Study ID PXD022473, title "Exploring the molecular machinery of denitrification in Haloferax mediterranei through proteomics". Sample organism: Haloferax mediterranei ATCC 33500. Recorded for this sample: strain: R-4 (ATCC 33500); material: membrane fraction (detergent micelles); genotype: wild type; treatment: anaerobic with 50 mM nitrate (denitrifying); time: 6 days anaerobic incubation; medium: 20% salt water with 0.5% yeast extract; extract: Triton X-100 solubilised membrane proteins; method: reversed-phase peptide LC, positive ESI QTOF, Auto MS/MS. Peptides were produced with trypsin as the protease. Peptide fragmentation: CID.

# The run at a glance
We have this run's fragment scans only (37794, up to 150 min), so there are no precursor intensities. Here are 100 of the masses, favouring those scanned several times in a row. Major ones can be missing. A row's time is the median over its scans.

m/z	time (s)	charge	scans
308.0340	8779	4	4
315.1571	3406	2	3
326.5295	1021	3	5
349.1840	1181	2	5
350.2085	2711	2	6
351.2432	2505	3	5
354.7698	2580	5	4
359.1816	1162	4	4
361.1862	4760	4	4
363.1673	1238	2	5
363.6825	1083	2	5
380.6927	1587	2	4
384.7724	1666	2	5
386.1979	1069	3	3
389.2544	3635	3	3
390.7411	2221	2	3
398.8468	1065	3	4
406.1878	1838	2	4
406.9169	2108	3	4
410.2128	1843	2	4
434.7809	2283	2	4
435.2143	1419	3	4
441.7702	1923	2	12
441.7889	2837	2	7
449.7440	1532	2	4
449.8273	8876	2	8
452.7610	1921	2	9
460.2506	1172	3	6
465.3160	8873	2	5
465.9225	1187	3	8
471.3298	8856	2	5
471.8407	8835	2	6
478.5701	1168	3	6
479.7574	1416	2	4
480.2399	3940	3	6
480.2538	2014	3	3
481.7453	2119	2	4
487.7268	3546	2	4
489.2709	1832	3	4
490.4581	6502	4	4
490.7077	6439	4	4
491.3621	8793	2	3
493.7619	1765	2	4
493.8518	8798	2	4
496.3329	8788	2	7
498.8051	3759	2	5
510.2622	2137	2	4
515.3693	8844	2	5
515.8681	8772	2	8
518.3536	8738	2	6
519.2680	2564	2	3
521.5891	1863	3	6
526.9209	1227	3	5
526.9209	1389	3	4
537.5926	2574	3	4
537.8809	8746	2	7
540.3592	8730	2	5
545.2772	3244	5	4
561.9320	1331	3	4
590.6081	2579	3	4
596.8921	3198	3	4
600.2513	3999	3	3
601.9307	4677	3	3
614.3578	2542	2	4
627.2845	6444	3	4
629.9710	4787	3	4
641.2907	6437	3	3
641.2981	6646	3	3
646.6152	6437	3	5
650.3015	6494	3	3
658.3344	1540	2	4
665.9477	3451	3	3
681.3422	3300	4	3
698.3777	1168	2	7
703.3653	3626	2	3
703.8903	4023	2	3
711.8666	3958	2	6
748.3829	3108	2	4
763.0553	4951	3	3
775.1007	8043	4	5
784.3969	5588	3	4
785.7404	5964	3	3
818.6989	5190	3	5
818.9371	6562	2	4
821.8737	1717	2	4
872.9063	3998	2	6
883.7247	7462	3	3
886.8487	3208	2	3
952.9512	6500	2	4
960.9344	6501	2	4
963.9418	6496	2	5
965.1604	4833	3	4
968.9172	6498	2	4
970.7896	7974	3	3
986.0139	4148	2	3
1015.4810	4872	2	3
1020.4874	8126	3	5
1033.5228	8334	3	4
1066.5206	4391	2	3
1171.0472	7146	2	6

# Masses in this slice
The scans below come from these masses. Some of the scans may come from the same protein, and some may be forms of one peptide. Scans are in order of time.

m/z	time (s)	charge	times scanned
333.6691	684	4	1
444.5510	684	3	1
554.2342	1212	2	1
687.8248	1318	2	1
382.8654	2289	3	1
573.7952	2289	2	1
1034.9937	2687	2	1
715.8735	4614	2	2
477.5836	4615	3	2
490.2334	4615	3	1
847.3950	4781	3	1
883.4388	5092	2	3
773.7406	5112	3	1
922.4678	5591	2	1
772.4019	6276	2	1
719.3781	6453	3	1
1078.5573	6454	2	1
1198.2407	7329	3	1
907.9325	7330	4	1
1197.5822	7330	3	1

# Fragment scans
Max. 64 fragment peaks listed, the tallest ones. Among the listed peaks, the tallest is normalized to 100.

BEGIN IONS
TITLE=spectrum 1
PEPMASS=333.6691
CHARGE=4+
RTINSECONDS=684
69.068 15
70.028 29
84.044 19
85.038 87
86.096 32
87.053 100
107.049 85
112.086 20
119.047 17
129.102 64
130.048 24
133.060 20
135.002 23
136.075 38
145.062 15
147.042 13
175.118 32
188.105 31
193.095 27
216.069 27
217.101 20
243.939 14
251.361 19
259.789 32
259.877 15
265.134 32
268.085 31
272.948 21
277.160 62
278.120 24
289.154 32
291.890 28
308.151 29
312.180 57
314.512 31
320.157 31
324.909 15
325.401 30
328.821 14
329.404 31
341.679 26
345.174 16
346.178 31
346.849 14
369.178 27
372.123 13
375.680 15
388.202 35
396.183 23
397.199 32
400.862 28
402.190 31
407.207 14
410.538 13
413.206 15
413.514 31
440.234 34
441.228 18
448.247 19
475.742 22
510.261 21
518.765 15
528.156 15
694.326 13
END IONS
Assignments: y1+ +R 175.118; y2+ +H 312.180; y3+ +Q 440.234; y4++ +I 277.160; y5++ +E 341.679; y6-H2O++ 397.199; y8-H2O++ 518.765; prec-NH3++++ 329.404; immonium E-H2O 84.044; immonium L/I 86.096; immonium R-NH3 112.086; immonium Y 136.075
Top hit: NYDKEEIQHR (0.90)
From: ABC-type D-xylose/L-arabinose transporter (malK, I3R823)

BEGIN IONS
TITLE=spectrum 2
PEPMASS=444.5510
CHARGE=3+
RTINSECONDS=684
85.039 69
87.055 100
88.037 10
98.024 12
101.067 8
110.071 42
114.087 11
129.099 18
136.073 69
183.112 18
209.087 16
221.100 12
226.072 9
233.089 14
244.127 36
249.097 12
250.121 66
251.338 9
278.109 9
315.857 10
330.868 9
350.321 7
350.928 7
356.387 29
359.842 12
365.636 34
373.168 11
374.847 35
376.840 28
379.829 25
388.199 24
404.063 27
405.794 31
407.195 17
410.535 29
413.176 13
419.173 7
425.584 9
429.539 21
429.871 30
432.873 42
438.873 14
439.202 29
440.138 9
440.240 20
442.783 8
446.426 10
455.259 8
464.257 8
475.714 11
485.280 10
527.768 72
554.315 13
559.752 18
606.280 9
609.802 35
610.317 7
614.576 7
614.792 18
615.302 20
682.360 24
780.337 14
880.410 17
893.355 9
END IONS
Assignments: y3+ +QHR 440.240; y5+ +EI 682.360; y8++ +DKE 527.768; b2+ +NY 278.109; a1+ 87.055; a2+ 250.121; prec-NH3+++ 438.873; internal-YDK 407.195; immonium H 110.071; immonium Y 136.073
Top hit: NYDKEEIQHR (0.75)
From: ABC-type D-xylose/L-arabinose transporter (malK, I3R823), if the peptide is right

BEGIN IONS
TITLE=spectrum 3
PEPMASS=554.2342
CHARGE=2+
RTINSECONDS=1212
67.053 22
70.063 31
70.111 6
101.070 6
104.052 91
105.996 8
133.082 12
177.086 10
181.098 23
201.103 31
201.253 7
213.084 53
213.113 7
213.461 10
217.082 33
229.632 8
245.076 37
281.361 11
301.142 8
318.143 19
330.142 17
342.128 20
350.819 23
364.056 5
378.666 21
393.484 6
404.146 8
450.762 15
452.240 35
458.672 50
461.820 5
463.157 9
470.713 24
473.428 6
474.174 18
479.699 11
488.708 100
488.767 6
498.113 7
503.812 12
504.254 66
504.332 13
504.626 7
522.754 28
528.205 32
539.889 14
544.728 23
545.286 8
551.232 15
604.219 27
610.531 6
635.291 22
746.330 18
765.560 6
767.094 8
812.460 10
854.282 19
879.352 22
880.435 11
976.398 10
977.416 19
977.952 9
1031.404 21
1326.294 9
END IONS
Assignments: y5+ 504.254; y6+ +M 635.291; y8+ +DE 879.352; y9+ +P 976.398; y9++ 488.708; b5+ 604.219; y7-H2O+ 746.330; y9-H2O++ 479.699; a2+ 201.103; internal-SGGQ 330.142; internal-PDE 342.128; immonium P 70.063; immonium Q 101.070; immonium M 104.052
Top hit: MPDEMSGGQR (0.90)
From: ABC-type D-xylose/L-arabinose transporter (malK, I3R823)

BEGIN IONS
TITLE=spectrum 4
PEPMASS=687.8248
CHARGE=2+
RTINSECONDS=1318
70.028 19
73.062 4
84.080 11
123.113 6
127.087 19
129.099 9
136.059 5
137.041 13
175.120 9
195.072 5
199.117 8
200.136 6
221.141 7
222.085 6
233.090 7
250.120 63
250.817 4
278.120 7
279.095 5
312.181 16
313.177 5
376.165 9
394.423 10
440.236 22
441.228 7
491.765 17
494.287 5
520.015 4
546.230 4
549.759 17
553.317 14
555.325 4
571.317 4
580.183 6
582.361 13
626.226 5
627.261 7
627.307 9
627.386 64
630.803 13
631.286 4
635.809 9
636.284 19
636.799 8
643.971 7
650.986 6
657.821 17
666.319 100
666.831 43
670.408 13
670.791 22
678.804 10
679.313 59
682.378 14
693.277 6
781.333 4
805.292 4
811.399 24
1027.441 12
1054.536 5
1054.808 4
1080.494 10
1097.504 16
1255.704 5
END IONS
Compared with scan 1, the neutral mass is about 42.99 Da heavier. Recurring here: scan 1's y1+, y2+ and y3+.
Assignments: y1+ +R 175.120; y2+ +H 312.181; y3+ +Q 440.236; y4+ +I 553.317; y6+ +EE 811.399; y7++ +K[Carbamyl] 491.765; y9++ +YD 630.803; b5+ 693.277; y8-NH3+ 1080.494; b4-H2O+ 546.230; b6-NH3+ 805.292; a2+ 250.120; prec-NH3++ 679.313
Top hit: NYDK[Carbamyl]EEIQHR (0.90)
From: ABC-type D-xylose/L-arabinose transporter (malK, I3R823)

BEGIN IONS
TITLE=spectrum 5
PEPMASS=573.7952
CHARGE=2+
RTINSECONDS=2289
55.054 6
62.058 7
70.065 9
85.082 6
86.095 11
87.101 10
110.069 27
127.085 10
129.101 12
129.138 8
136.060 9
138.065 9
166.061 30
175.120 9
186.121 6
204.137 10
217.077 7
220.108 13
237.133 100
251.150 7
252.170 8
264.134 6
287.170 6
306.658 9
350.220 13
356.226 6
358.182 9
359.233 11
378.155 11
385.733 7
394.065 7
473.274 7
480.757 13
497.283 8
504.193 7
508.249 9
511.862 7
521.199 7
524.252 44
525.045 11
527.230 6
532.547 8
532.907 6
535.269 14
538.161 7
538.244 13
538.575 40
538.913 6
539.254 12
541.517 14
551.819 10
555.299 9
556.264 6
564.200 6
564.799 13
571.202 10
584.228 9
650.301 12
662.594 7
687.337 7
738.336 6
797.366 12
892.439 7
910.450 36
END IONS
Assignments: y2+ +GK 204.137; y5+ +TET 535.269; y6+ +D 650.301; y7+ +F 797.366; y8+ +L 910.450; y9++ +H 524.252; b2+ +VH 237.133; b3+ +L 350.220; b4+ +F 497.283; b5++ +D 306.658; y1-H2O+ 129.101; y2-H2O+ 186.121; y3-H2O+ 287.170; y8-H2O+ 892.439; prec-H2O++ 564.799; internal-HL 251.150; immonium L/I 86.095; immonium H 110.069
Top hit: VHLFDTETGK (0.99)
From: ABC-type D-xylose/L-arabinose transporter (malK, I3R823)

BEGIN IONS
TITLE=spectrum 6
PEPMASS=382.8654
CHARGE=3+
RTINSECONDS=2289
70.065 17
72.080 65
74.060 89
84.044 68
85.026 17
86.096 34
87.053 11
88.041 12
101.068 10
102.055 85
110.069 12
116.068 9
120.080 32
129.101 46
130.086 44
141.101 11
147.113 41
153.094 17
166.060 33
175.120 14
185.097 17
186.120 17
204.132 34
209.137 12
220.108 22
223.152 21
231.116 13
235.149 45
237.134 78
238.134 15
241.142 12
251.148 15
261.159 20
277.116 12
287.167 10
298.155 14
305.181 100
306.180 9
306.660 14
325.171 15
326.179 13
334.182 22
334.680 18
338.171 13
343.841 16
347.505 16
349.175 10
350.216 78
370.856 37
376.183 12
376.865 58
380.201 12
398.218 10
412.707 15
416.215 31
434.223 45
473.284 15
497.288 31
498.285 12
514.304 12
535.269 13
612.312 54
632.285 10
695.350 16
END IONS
Same neutral mass as scan 5, in a different charge state and at about the same time. Recurring here: that scan's b2+, b3+, b4+, b5++, y2+ and y5+.
Assignments: y1+ +K 147.113; y1++ 74.060; y2+ +G 204.132; y3+ +T 305.181; y3++ 153.094; y4+ +E 434.223; y5+ +T 535.269; b2+ +VH 237.134; b3+ +L 350.216; b4+ +F 497.288; b5+ +D 612.312; b5++ 306.660; y1-H2O+ 129.101; y1-NH3+ 130.086; y3-H2O+ 287.167; y4-H2O+ 416.215; y6-H2O+ 632.285; b6-H2O+ 695.350; a2+ 209.137; prec-H2O+++ 376.865; internal-HL 251.148; internal-LF 261.159; internal-LFD 376.183; internal-HLF 398.218; immonium V 72.080; immonium E-H2O 84.044; immonium L/I 86.096; immonium E 102.055; immonium H 110.069; immonium F 120.080
Top hit: VHLFDTETGK (0.99)
From: ABC-type D-xylose/L-arabinose transporter (malK, I3R823)

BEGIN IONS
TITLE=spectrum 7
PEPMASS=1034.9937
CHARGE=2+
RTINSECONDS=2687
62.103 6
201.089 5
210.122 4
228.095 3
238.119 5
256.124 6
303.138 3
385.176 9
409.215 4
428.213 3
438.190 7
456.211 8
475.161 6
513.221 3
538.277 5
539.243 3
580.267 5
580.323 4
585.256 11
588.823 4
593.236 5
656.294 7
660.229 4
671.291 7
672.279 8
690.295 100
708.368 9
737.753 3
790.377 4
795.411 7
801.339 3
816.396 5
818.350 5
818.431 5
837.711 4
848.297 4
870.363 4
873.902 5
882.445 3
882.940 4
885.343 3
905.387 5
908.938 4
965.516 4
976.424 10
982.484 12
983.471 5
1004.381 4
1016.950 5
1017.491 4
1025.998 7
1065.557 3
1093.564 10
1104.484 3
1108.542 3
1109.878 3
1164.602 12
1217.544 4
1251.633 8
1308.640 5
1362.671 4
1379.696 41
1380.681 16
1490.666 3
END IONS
Assignments: y6+ 593.236; y7+ +P 690.295; y9+ +GA 818.350; y10+ +S 905.387; y11+ +A 976.424; y12+ +Q 1104.484; y16+ 1490.666; b4+ 409.215; b7+ +GIE 708.368; b8+ +S 795.411; b10+ +GI 965.516; b11+ +Q 1093.564; b12+ +A 1164.602; b13+ +S 1251.633; b14+ +G 1308.640; b15+ +A 1379.696; b19++ 882.445; b21++ +AE 982.484; y7-H2O+ 672.279; b11-H2O++ 538.277; b15-NH3+ 1362.671; b20-H2O++ 908.938; prec-H2O++ 1025.998; internal-EA 201.089; internal-PGTEA 456.211; internal-PGTEAE 585.256; b19++ isotope 882.940
Top hit: AISHGIESGIQASGAPGTEAES (0.99)
From: ABC-type D-xylose/L-arabinose transporter (malK, I3R823)

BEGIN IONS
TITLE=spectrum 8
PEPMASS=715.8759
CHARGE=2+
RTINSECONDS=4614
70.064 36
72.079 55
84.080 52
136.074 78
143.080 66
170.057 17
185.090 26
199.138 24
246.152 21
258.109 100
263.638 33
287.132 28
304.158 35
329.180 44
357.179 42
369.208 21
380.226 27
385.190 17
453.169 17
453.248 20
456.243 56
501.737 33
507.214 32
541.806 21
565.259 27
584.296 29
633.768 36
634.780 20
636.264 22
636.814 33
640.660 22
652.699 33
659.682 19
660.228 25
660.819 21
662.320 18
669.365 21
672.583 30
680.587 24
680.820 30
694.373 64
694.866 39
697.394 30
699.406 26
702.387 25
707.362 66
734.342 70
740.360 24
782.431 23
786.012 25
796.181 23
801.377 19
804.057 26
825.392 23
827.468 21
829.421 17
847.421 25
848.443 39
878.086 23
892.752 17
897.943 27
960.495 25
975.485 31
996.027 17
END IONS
Assignments: y2+ +ER 304.158; y6+ 734.342; y7+ +L 847.421; y8+ +Q 975.485; b2+ +AA 143.080; b3+ +D 258.109; b4+ +V 357.179; b5+ +V 456.243; b6+ +Q 584.296; b7+ +L 697.394; y2-NH3+ 287.132; y7-H2O+ 829.421; a4+ 329.180; prec-NH3++ 707.362; immonium V 72.079
Top hit: AADVVQLEGMLER (0.99)
From: ABC-type D-xylose/L-arabinose transporter (malK, I3R823)

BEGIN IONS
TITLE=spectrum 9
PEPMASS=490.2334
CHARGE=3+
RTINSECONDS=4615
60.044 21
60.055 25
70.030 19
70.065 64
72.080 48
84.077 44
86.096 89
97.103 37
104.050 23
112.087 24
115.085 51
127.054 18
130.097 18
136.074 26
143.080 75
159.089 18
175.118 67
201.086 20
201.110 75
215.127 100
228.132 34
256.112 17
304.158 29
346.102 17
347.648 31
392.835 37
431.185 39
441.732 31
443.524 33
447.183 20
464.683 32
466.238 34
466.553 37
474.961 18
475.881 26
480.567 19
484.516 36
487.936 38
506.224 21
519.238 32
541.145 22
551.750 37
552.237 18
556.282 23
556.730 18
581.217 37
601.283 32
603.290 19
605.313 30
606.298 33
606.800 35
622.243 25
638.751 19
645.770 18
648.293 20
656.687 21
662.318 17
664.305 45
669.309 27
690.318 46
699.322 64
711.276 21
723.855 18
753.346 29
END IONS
Assignments: y1+ +R 175.118; y2+ +E 304.158; y5+ +GML 605.313; y10++ 606.298; y12++ +AD 699.322; y12+++ 466.553; b2+ +AA 143.080; y12-H2O++ 690.318; a2+ 115.085; immonium V 72.080; immonium L/I 86.096; immonium M 104.050; immonium R-NH3 112.087; y10++ isotope 606.800
Top hit: AADVVQLEGMLER and a calcium ion in place of two protons (+37.947 Da), position not fixed by the fragments (0.90)
From: ABC-type D-xylose/L-arabinose transporter (malK, I3R823)

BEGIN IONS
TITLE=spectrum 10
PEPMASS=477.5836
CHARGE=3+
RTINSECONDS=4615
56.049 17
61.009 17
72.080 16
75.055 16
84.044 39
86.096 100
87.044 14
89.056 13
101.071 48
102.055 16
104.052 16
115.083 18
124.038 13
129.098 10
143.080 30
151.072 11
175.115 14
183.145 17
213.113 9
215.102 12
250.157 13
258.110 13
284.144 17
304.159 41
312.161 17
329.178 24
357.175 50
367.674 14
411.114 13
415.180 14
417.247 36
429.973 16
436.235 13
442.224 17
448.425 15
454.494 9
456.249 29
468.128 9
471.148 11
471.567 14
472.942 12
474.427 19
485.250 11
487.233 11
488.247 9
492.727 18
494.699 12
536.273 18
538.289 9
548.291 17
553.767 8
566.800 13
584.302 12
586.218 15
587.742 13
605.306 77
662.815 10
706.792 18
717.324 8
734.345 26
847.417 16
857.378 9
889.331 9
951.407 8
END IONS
Same neutral mass as scan 8, at another charge and at about the same time. Shared peaks include scan 8's b2+, b3+, b4+, b5+, b6+, y2+ and y6+.
Assignments: y2+ +ER 304.159; y3+ +L 417.247; y4+ +M 548.291; y5+ +G 605.306; y6+ +E 734.345; y6++ 367.674; y8++ +QL 488.247; b2+ +AA 143.080; b3+ +D 258.110; b4+ +V 357.175; b5+ +V 456.249; b6+ +Q 584.302; y6-NH3+ 717.324; a4+ 329.178; internal-DV 215.102; immonium V 72.080; immonium E-H2O 84.044; immonium L/I 86.096; immonium Q 101.071; immonium E 102.055; immonium M 104.052
Top hit: AADVVQLEGMLER (0.99)
From: ABC-type D-xylose/L-arabinose transporter (malK, I3R823)

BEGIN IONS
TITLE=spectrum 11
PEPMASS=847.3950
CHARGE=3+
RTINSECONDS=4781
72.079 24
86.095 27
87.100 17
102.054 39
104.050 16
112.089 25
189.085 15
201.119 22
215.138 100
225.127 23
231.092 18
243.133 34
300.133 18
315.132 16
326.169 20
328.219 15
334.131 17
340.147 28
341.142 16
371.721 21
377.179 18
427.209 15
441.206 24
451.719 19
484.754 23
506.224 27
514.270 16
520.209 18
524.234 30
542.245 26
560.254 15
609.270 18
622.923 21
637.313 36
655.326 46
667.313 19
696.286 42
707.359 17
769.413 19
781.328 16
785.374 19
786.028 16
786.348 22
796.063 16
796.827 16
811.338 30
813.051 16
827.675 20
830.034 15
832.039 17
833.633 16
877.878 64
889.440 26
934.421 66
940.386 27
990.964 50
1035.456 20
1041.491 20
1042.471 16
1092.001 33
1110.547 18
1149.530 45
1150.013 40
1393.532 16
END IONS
Assignments: y3+ +SDR 377.179; y5+ +TM 609.270; y7+ +AM 811.338; y8+ +E 940.386; y9++ +A 506.224; y12++ +HDQ 696.286; y15++ +YVT 877.878; y16++ +I 934.421; y17++ +I 990.964; y18++ +T 1041.491; y19++ +T 1092.001; y20++ +D 1149.530; b2+ +EL 243.133; b5+ +DTT 560.254; b2-H2O+ 225.127; b3-H2O+ 340.147; b4-H2O+ 441.206; b5-H2O+ 542.245; b6-H2O+ 655.326; a1+ 102.054; a2+ 215.138; internal-DQA 315.132; immonium V 72.079; immonium L/I 86.095; immonium M 104.050
Top hit: ELDTTIIYVTHDQAEAMTMSDR (0.99)
From: ABC-type D-xylose/L-arabinose transporter (malK, I3R823)

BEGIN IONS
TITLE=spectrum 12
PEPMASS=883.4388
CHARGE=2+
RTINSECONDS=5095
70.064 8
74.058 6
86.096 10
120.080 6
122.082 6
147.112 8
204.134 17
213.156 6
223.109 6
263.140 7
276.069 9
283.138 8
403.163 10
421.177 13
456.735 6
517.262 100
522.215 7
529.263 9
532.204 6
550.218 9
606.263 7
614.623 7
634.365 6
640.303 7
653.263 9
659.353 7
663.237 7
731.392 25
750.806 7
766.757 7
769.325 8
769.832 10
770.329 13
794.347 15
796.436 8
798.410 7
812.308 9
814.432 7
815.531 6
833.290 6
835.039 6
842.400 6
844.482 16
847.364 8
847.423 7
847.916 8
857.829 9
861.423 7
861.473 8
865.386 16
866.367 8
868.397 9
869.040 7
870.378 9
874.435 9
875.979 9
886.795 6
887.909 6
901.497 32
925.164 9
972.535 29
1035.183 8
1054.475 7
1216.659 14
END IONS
Assignments: y1+ +K 147.112; y2+ +G 204.134; y5+ +PSE 517.262; y7+ +TI 731.392; y8+ +L 844.482; y9+ +G 901.497; y10+ +A 972.535; y12+ +MI 1216.659; b4+ 421.177; b5+ +E 550.218; b7+ +MI 794.347; b8+ +A 865.386; b4-H2O+ 403.163; b5-H2O+ 532.204; b8-H2O+ 847.364; prec-H2O++ 874.435; immonium P 70.064; immonium L/I 86.096
Top hit: STTMEMIAGLTIPSEGK (0.99)
From: ABC-type D-xylose/L-arabinose transporter (malK, I3R823)

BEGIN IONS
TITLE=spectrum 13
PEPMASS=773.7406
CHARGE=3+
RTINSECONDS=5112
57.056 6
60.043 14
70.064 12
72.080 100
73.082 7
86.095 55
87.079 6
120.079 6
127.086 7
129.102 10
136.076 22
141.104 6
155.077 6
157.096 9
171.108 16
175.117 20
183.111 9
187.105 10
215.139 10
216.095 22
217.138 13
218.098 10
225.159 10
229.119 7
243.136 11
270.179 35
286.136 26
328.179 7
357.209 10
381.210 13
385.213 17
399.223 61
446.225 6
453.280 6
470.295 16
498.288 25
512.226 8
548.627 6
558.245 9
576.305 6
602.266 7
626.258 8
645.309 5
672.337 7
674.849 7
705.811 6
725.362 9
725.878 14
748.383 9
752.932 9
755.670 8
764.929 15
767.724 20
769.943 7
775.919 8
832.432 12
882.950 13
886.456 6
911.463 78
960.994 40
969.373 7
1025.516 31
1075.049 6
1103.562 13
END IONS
Assignments: y1+ +R 175.117; y7++ 446.225; y11++ 674.849; y14++ +DVT 832.432; y15++ +T 882.950; y16++ +G 911.463; y17++ +V 960.994; y18++ +E 1025.516; y19++ +V 1075.049; y20++ +G 1103.562; b3+ +LGV 270.179; b4+ +E 399.223; b5+ +V 498.288; b4-H2O+ 381.210; a5+ 470.295; prec-H2O+++ 767.724; internal-GV-CO 129.102; internal-GV 157.096; internal-VE 229.119; immonium P 70.064; immonium V 72.080; immonium L/I 86.095; immonium Y 136.076; immonium V isotope 73.082
Top hit: LGVEVGTDVTMGIRPEDVYLR (0.99)
From: ABC-type D-xylose/L-arabinose transporter (malK, I3R823)

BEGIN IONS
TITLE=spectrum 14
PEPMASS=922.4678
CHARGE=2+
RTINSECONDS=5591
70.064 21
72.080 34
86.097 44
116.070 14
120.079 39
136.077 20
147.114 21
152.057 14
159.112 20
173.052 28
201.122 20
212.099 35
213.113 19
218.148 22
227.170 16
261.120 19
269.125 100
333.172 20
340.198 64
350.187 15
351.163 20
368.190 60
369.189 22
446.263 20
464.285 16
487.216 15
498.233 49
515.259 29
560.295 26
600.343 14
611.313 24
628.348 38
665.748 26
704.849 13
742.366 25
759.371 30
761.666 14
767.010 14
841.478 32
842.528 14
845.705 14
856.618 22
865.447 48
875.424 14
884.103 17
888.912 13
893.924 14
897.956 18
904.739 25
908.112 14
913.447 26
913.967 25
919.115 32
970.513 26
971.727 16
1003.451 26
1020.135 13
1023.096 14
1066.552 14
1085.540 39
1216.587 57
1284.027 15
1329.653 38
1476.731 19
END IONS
Assignments: y1+ +K 147.114; y2+ +A 218.148; y3+ +D 333.172; y4+ +L 446.263; y5+ +N 560.295; y8+ +PLA 841.478; y9+ +E 970.513; y10+ +D 1085.540; y11+ +M 1216.587; y12+ +L 1329.653; y13+ +F 1476.731; y16++ +PGV 865.447; b2+ +NP 212.099; b3+ +G 269.125; b4+ +V 368.190; b5+ +F 515.259; b6+ +L 628.348; b7+ +M 759.371; b9+ +DE 1003.451; y2-NH3+ 201.122; b4-H2O+ 350.187; b4-NH3+ 351.163; b5-NH3+ 498.233; b6-NH3+ 611.313; b7-NH3+ 742.366; a4+ 340.198; a6+ 600.343; prec-H2O++ 913.447; prec-NH3++ 913.967; immonium P 70.064; immonium V 72.080; immonium L/I 86.097; immonium F 120.079
Top hit: NPGVFLMDEPLANLDAK (0.99)
From: ABC-type D-xylose/L-arabinose transporter (malK, I3R823)

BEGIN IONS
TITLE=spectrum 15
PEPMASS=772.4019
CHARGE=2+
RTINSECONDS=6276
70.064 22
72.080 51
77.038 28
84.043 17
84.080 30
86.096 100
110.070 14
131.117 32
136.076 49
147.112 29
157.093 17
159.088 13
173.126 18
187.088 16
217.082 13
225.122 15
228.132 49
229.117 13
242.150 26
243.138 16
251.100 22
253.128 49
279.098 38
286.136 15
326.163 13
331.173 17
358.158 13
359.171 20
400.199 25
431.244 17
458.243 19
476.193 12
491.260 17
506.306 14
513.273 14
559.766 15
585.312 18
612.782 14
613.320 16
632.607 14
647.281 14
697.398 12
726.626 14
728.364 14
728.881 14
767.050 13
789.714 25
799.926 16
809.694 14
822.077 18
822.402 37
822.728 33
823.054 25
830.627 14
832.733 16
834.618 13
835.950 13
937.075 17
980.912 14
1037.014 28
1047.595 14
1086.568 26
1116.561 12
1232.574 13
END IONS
Assignments: y2+ +PH 253.128; y3+ +F 400.199; y4+ +L 513.273; y6+ +IA 697.398; y9+ +FQN 1086.568; b2+ +GV 157.093; b3+ +A 228.132; b4+ +M 359.171; b5+ +V 458.243; immonium P 70.064; immonium V 72.080; immonium Q-NH3 84.043; immonium L/I 86.096; immonium H 110.070
Top hit: GVAMVFQNIALFPH (0.90)
From: ABC-type D-xylose/L-arabinose transporter (malK, I3R823)

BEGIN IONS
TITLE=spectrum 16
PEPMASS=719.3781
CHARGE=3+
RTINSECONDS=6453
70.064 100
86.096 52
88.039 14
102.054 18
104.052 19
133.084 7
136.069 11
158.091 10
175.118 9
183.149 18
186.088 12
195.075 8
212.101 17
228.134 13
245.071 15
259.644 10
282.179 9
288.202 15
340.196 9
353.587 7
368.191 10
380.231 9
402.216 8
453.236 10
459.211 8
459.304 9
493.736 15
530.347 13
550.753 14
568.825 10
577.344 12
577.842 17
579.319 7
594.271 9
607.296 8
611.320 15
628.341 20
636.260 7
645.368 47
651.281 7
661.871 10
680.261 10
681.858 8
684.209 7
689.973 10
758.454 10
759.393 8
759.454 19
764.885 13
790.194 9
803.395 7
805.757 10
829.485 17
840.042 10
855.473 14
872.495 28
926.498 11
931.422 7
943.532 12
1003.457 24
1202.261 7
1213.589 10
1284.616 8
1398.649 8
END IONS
Relative to scan 14, this peptide measures about 312.19 Da heavier. Shared peaks include scan 14's b2+, b4+, b6+ and b9+. Moved by the same mass: that scan's y1+ to 459.304 (y3+ here), y2+ to 530.347 (y4+ here), y3+ to 645.368 (y5+ here), y4+ to 758.454 (y6+ here), y5+ to 872.495 (y7+ here).
Assignments: y1+ +R 175.118; y2+ +L 288.202; y3+ +K[Carbamyl] 459.304; y4+ +A 530.347; y5+ +D 645.368; y6+ +L 758.454; y7+ +N 872.495; y8+ +A 943.532; y10++ +PL 577.344; y13++ +MDE 764.885; b2+ +NP 212.101; b4+ +GV 368.191; b6+ +FL 628.341; b7+ +M 759.393; b9+ +DE 1003.457; b11+ +PL 1213.589; b12+ +A 1284.616; b13+ +N 1398.649; y1-NH3+ 158.091; y7-NH3+ 855.473; y8-NH3+ 926.498; y10-NH3++ 568.825; b2-NH3+ 195.075; b6-NH3+ 611.320; a4+ 340.196; internal-AN 186.088; internal-NL 228.134; internal-PLA 282.179; immonium P 70.064; immonium L/I 86.096; immonium D 88.039; immonium E 102.054; immonium M 104.052; y10++ isotope 577.842
Top hit: NPGVFLMDEPLANLDAK[Carbamyl]LR (0.90)
From: ABC-type D-xylose/L-arabinose transporter (malK, I3R823)

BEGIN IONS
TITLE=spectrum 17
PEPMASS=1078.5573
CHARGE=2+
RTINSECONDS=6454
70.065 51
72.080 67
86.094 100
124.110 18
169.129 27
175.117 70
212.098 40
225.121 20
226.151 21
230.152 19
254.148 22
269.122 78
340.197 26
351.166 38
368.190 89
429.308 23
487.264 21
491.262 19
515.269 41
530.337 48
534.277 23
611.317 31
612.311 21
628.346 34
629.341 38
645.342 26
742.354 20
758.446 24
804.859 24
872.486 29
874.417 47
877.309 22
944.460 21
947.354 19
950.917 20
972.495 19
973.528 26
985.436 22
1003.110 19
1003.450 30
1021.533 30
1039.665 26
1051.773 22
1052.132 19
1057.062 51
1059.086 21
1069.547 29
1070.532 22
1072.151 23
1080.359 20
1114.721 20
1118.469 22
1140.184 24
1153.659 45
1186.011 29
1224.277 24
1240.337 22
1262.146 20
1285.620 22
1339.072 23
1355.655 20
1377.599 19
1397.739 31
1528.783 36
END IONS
The same neutral mass as scan 16, at another charge and at about the same time. The peaks in common include scan 16's b2+, b4+, b6+, b9+, y1+, y4+, y6+ and y7+.
Assignments: y1+ +R 175.117; y4+ +AK[Carbamyl]L 530.337; y6+ +LD 758.446; y7+ +N 872.486; y10+ +PLA 1153.659; y12+ +DE 1397.739; y13+ +M 1528.783; y18++ 1021.533; b2+ +NP 212.098; b3+ +G 269.122; b4+ +V 368.190; b6+ +FL 628.346; b8+ +MD 874.417; b9+ +E 1003.450; b4-NH3+ 351.166; b6-NH3+ 611.317; b7-NH3+ 742.354; b9-H2O+ 985.436; a4+ 340.197; prec-H2O++ 1069.547; internal-PGV 254.148; internal-VFLM 491.262; internal-PGVFLM 645.342; immonium P 70.065; immonium V 72.080; immonium L/I 86.094
Top hit: NPGVFLMDEPLANLDAK[Carbamyl]LR (0.90)
From: ABC-type D-xylose/L-arabinose transporter (malK, I3R823)

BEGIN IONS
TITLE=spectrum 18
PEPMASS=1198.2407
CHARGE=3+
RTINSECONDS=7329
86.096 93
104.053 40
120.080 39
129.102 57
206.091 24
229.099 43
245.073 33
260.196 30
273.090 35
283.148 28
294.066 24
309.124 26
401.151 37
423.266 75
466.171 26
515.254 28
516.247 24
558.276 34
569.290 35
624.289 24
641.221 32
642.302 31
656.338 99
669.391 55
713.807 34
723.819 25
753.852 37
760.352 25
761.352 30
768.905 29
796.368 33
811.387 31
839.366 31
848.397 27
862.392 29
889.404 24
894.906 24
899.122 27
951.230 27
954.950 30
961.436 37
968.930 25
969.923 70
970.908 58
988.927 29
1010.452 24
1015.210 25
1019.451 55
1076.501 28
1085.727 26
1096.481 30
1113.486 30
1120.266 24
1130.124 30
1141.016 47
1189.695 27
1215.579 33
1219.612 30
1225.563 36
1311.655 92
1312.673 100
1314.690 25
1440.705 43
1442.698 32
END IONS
Assignments: y2+ +LK 260.196; y3+ +Y 423.266; y5+ +FV 669.391; y11+ 1311.655; y11++ 656.338; y12+ +E 1440.705; b2+ +ED 245.073; b6+ 642.302; b15++ 796.368; b18++ +MTD 969.923; b19++ +V 1019.451; y1-H2O+ 129.102; b6-H2O+ 624.289; b10-NH3+ 1010.452; immonium L/I 86.096; immonium M 104.053; immonium F 120.080
Top hit: EDQGLVSNPSHQIDAMTDVLEPMGDEIFVYLK via the M+2 peak (0.85)
From: ABC-type D-xylose/L-arabinose transporter (malK, I3R823)

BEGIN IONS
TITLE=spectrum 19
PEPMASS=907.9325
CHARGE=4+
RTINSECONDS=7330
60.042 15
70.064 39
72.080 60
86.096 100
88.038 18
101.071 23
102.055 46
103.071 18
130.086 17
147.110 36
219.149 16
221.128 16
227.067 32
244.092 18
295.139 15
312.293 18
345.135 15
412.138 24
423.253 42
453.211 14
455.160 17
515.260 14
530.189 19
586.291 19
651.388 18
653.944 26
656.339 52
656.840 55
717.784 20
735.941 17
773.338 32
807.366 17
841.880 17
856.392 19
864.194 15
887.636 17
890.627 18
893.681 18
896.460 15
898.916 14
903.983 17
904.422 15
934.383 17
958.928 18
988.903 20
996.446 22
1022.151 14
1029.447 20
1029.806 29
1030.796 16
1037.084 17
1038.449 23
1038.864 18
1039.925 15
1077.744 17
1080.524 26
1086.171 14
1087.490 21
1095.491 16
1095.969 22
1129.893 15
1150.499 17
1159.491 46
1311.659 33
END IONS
Assignments: no ion series assigned
Top hit: no peptide assigned

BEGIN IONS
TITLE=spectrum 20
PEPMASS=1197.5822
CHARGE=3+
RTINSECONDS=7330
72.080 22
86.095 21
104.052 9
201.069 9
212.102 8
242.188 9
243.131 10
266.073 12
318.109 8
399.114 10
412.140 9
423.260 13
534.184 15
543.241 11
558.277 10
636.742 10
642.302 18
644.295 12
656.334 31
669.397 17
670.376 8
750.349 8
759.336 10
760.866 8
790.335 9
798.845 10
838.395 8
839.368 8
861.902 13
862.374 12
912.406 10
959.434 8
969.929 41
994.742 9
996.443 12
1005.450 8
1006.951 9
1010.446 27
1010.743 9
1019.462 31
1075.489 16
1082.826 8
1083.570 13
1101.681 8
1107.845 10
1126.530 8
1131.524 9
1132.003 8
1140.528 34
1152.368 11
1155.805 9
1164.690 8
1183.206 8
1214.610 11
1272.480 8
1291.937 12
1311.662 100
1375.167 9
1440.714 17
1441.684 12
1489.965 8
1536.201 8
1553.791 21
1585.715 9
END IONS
Assignments: y3+ +YLK 423.260; y5+ +FV 669.397; y9+ 1083.570; y10+ +M 1214.610; y11+ +P 1311.662; y11++ 656.334; y12+ +E 1440.714; y13+ +L 1553.791; b5+ 543.241; b6+ +V 642.302; b16++ 861.902; b17++ +T 912.406; b18++ +D 969.929; b19++ +V 1019.462; b21++ +LE 1140.528; y2-H2O+ 242.188; b4-H2O+ 412.140; b10-NH3+ 1010.446; b21-H2O++ 1131.524; b21-NH3++ 1132.003; internal-NP 212.102; internal-DAM 318.109; immonium V 72.080; immonium L/I 86.095; immonium M 104.052
Top hit: EDQGLVSNPSHQIDAMTDVLEPMGDEIFVYLK (0.90)
From: ABC-type D-xylose/L-arabinose transporter (malK, I3R823)

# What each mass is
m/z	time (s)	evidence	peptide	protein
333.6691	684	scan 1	NYDKEEIQHR	malK
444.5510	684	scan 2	NYDKEEIQHR (uncertain)	malK, if the peptide is right
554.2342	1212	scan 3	MPDEMSGGQR	malK
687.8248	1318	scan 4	NYDK[Carbamyl]EEIQHR	malK
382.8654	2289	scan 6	VHLFDTETGK	malK
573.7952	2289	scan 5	VHLFDTETGK	malK
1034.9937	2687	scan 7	AISHGIESGIQASGAPGTEAES	malK
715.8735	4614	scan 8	AADVVQLEGMLER	malK
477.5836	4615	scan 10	AADVVQLEGMLER	malK
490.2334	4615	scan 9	AADVVQLEGMLER plus a calcium ion in place of two protons (+37.947 Da), site not determined	malK
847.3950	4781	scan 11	ELDTTIIYVTHDQAEAMTMSDR	malK
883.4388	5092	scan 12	STTMEMIAGLTIPSEGK	malK
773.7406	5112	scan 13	LGVEVGTDVTMGIRPEDVYLR	malK
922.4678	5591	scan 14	NPGVFLMDEPLANLDAK	malK
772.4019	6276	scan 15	GVAMVFQNIALFPH	malK
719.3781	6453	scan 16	NPGVFLMDEPLANLDAK[Carbamyl]LR	malK
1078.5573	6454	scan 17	NPGVFLMDEPLANLDAK[Carbamyl]LR	malK
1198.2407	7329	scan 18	EDQGLVSNPSHQIDAMTDVLEPMGDEIFVYLK via the M+2 peak	malK
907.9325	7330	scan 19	no label	-
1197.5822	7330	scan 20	EDQGLVSNPSHQIDAMTDVLEPMGDEIFVYLK	malK

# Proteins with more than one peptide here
- Scans 1, 3, 4, 5, 6, 7, 8, 9, 10, 11, 12, 13, 14, 15, 16, 17, 18 and 20: 12 peptides of ABC-type D-xylose/L-arabinose transporter (malK, I3R823). These scans cover residues 43-59, 76-89, 104-113, 117-139, 151-169, 182-203, 265-317 and 362-393 of its 395 residues. Scan 2 may belong here too.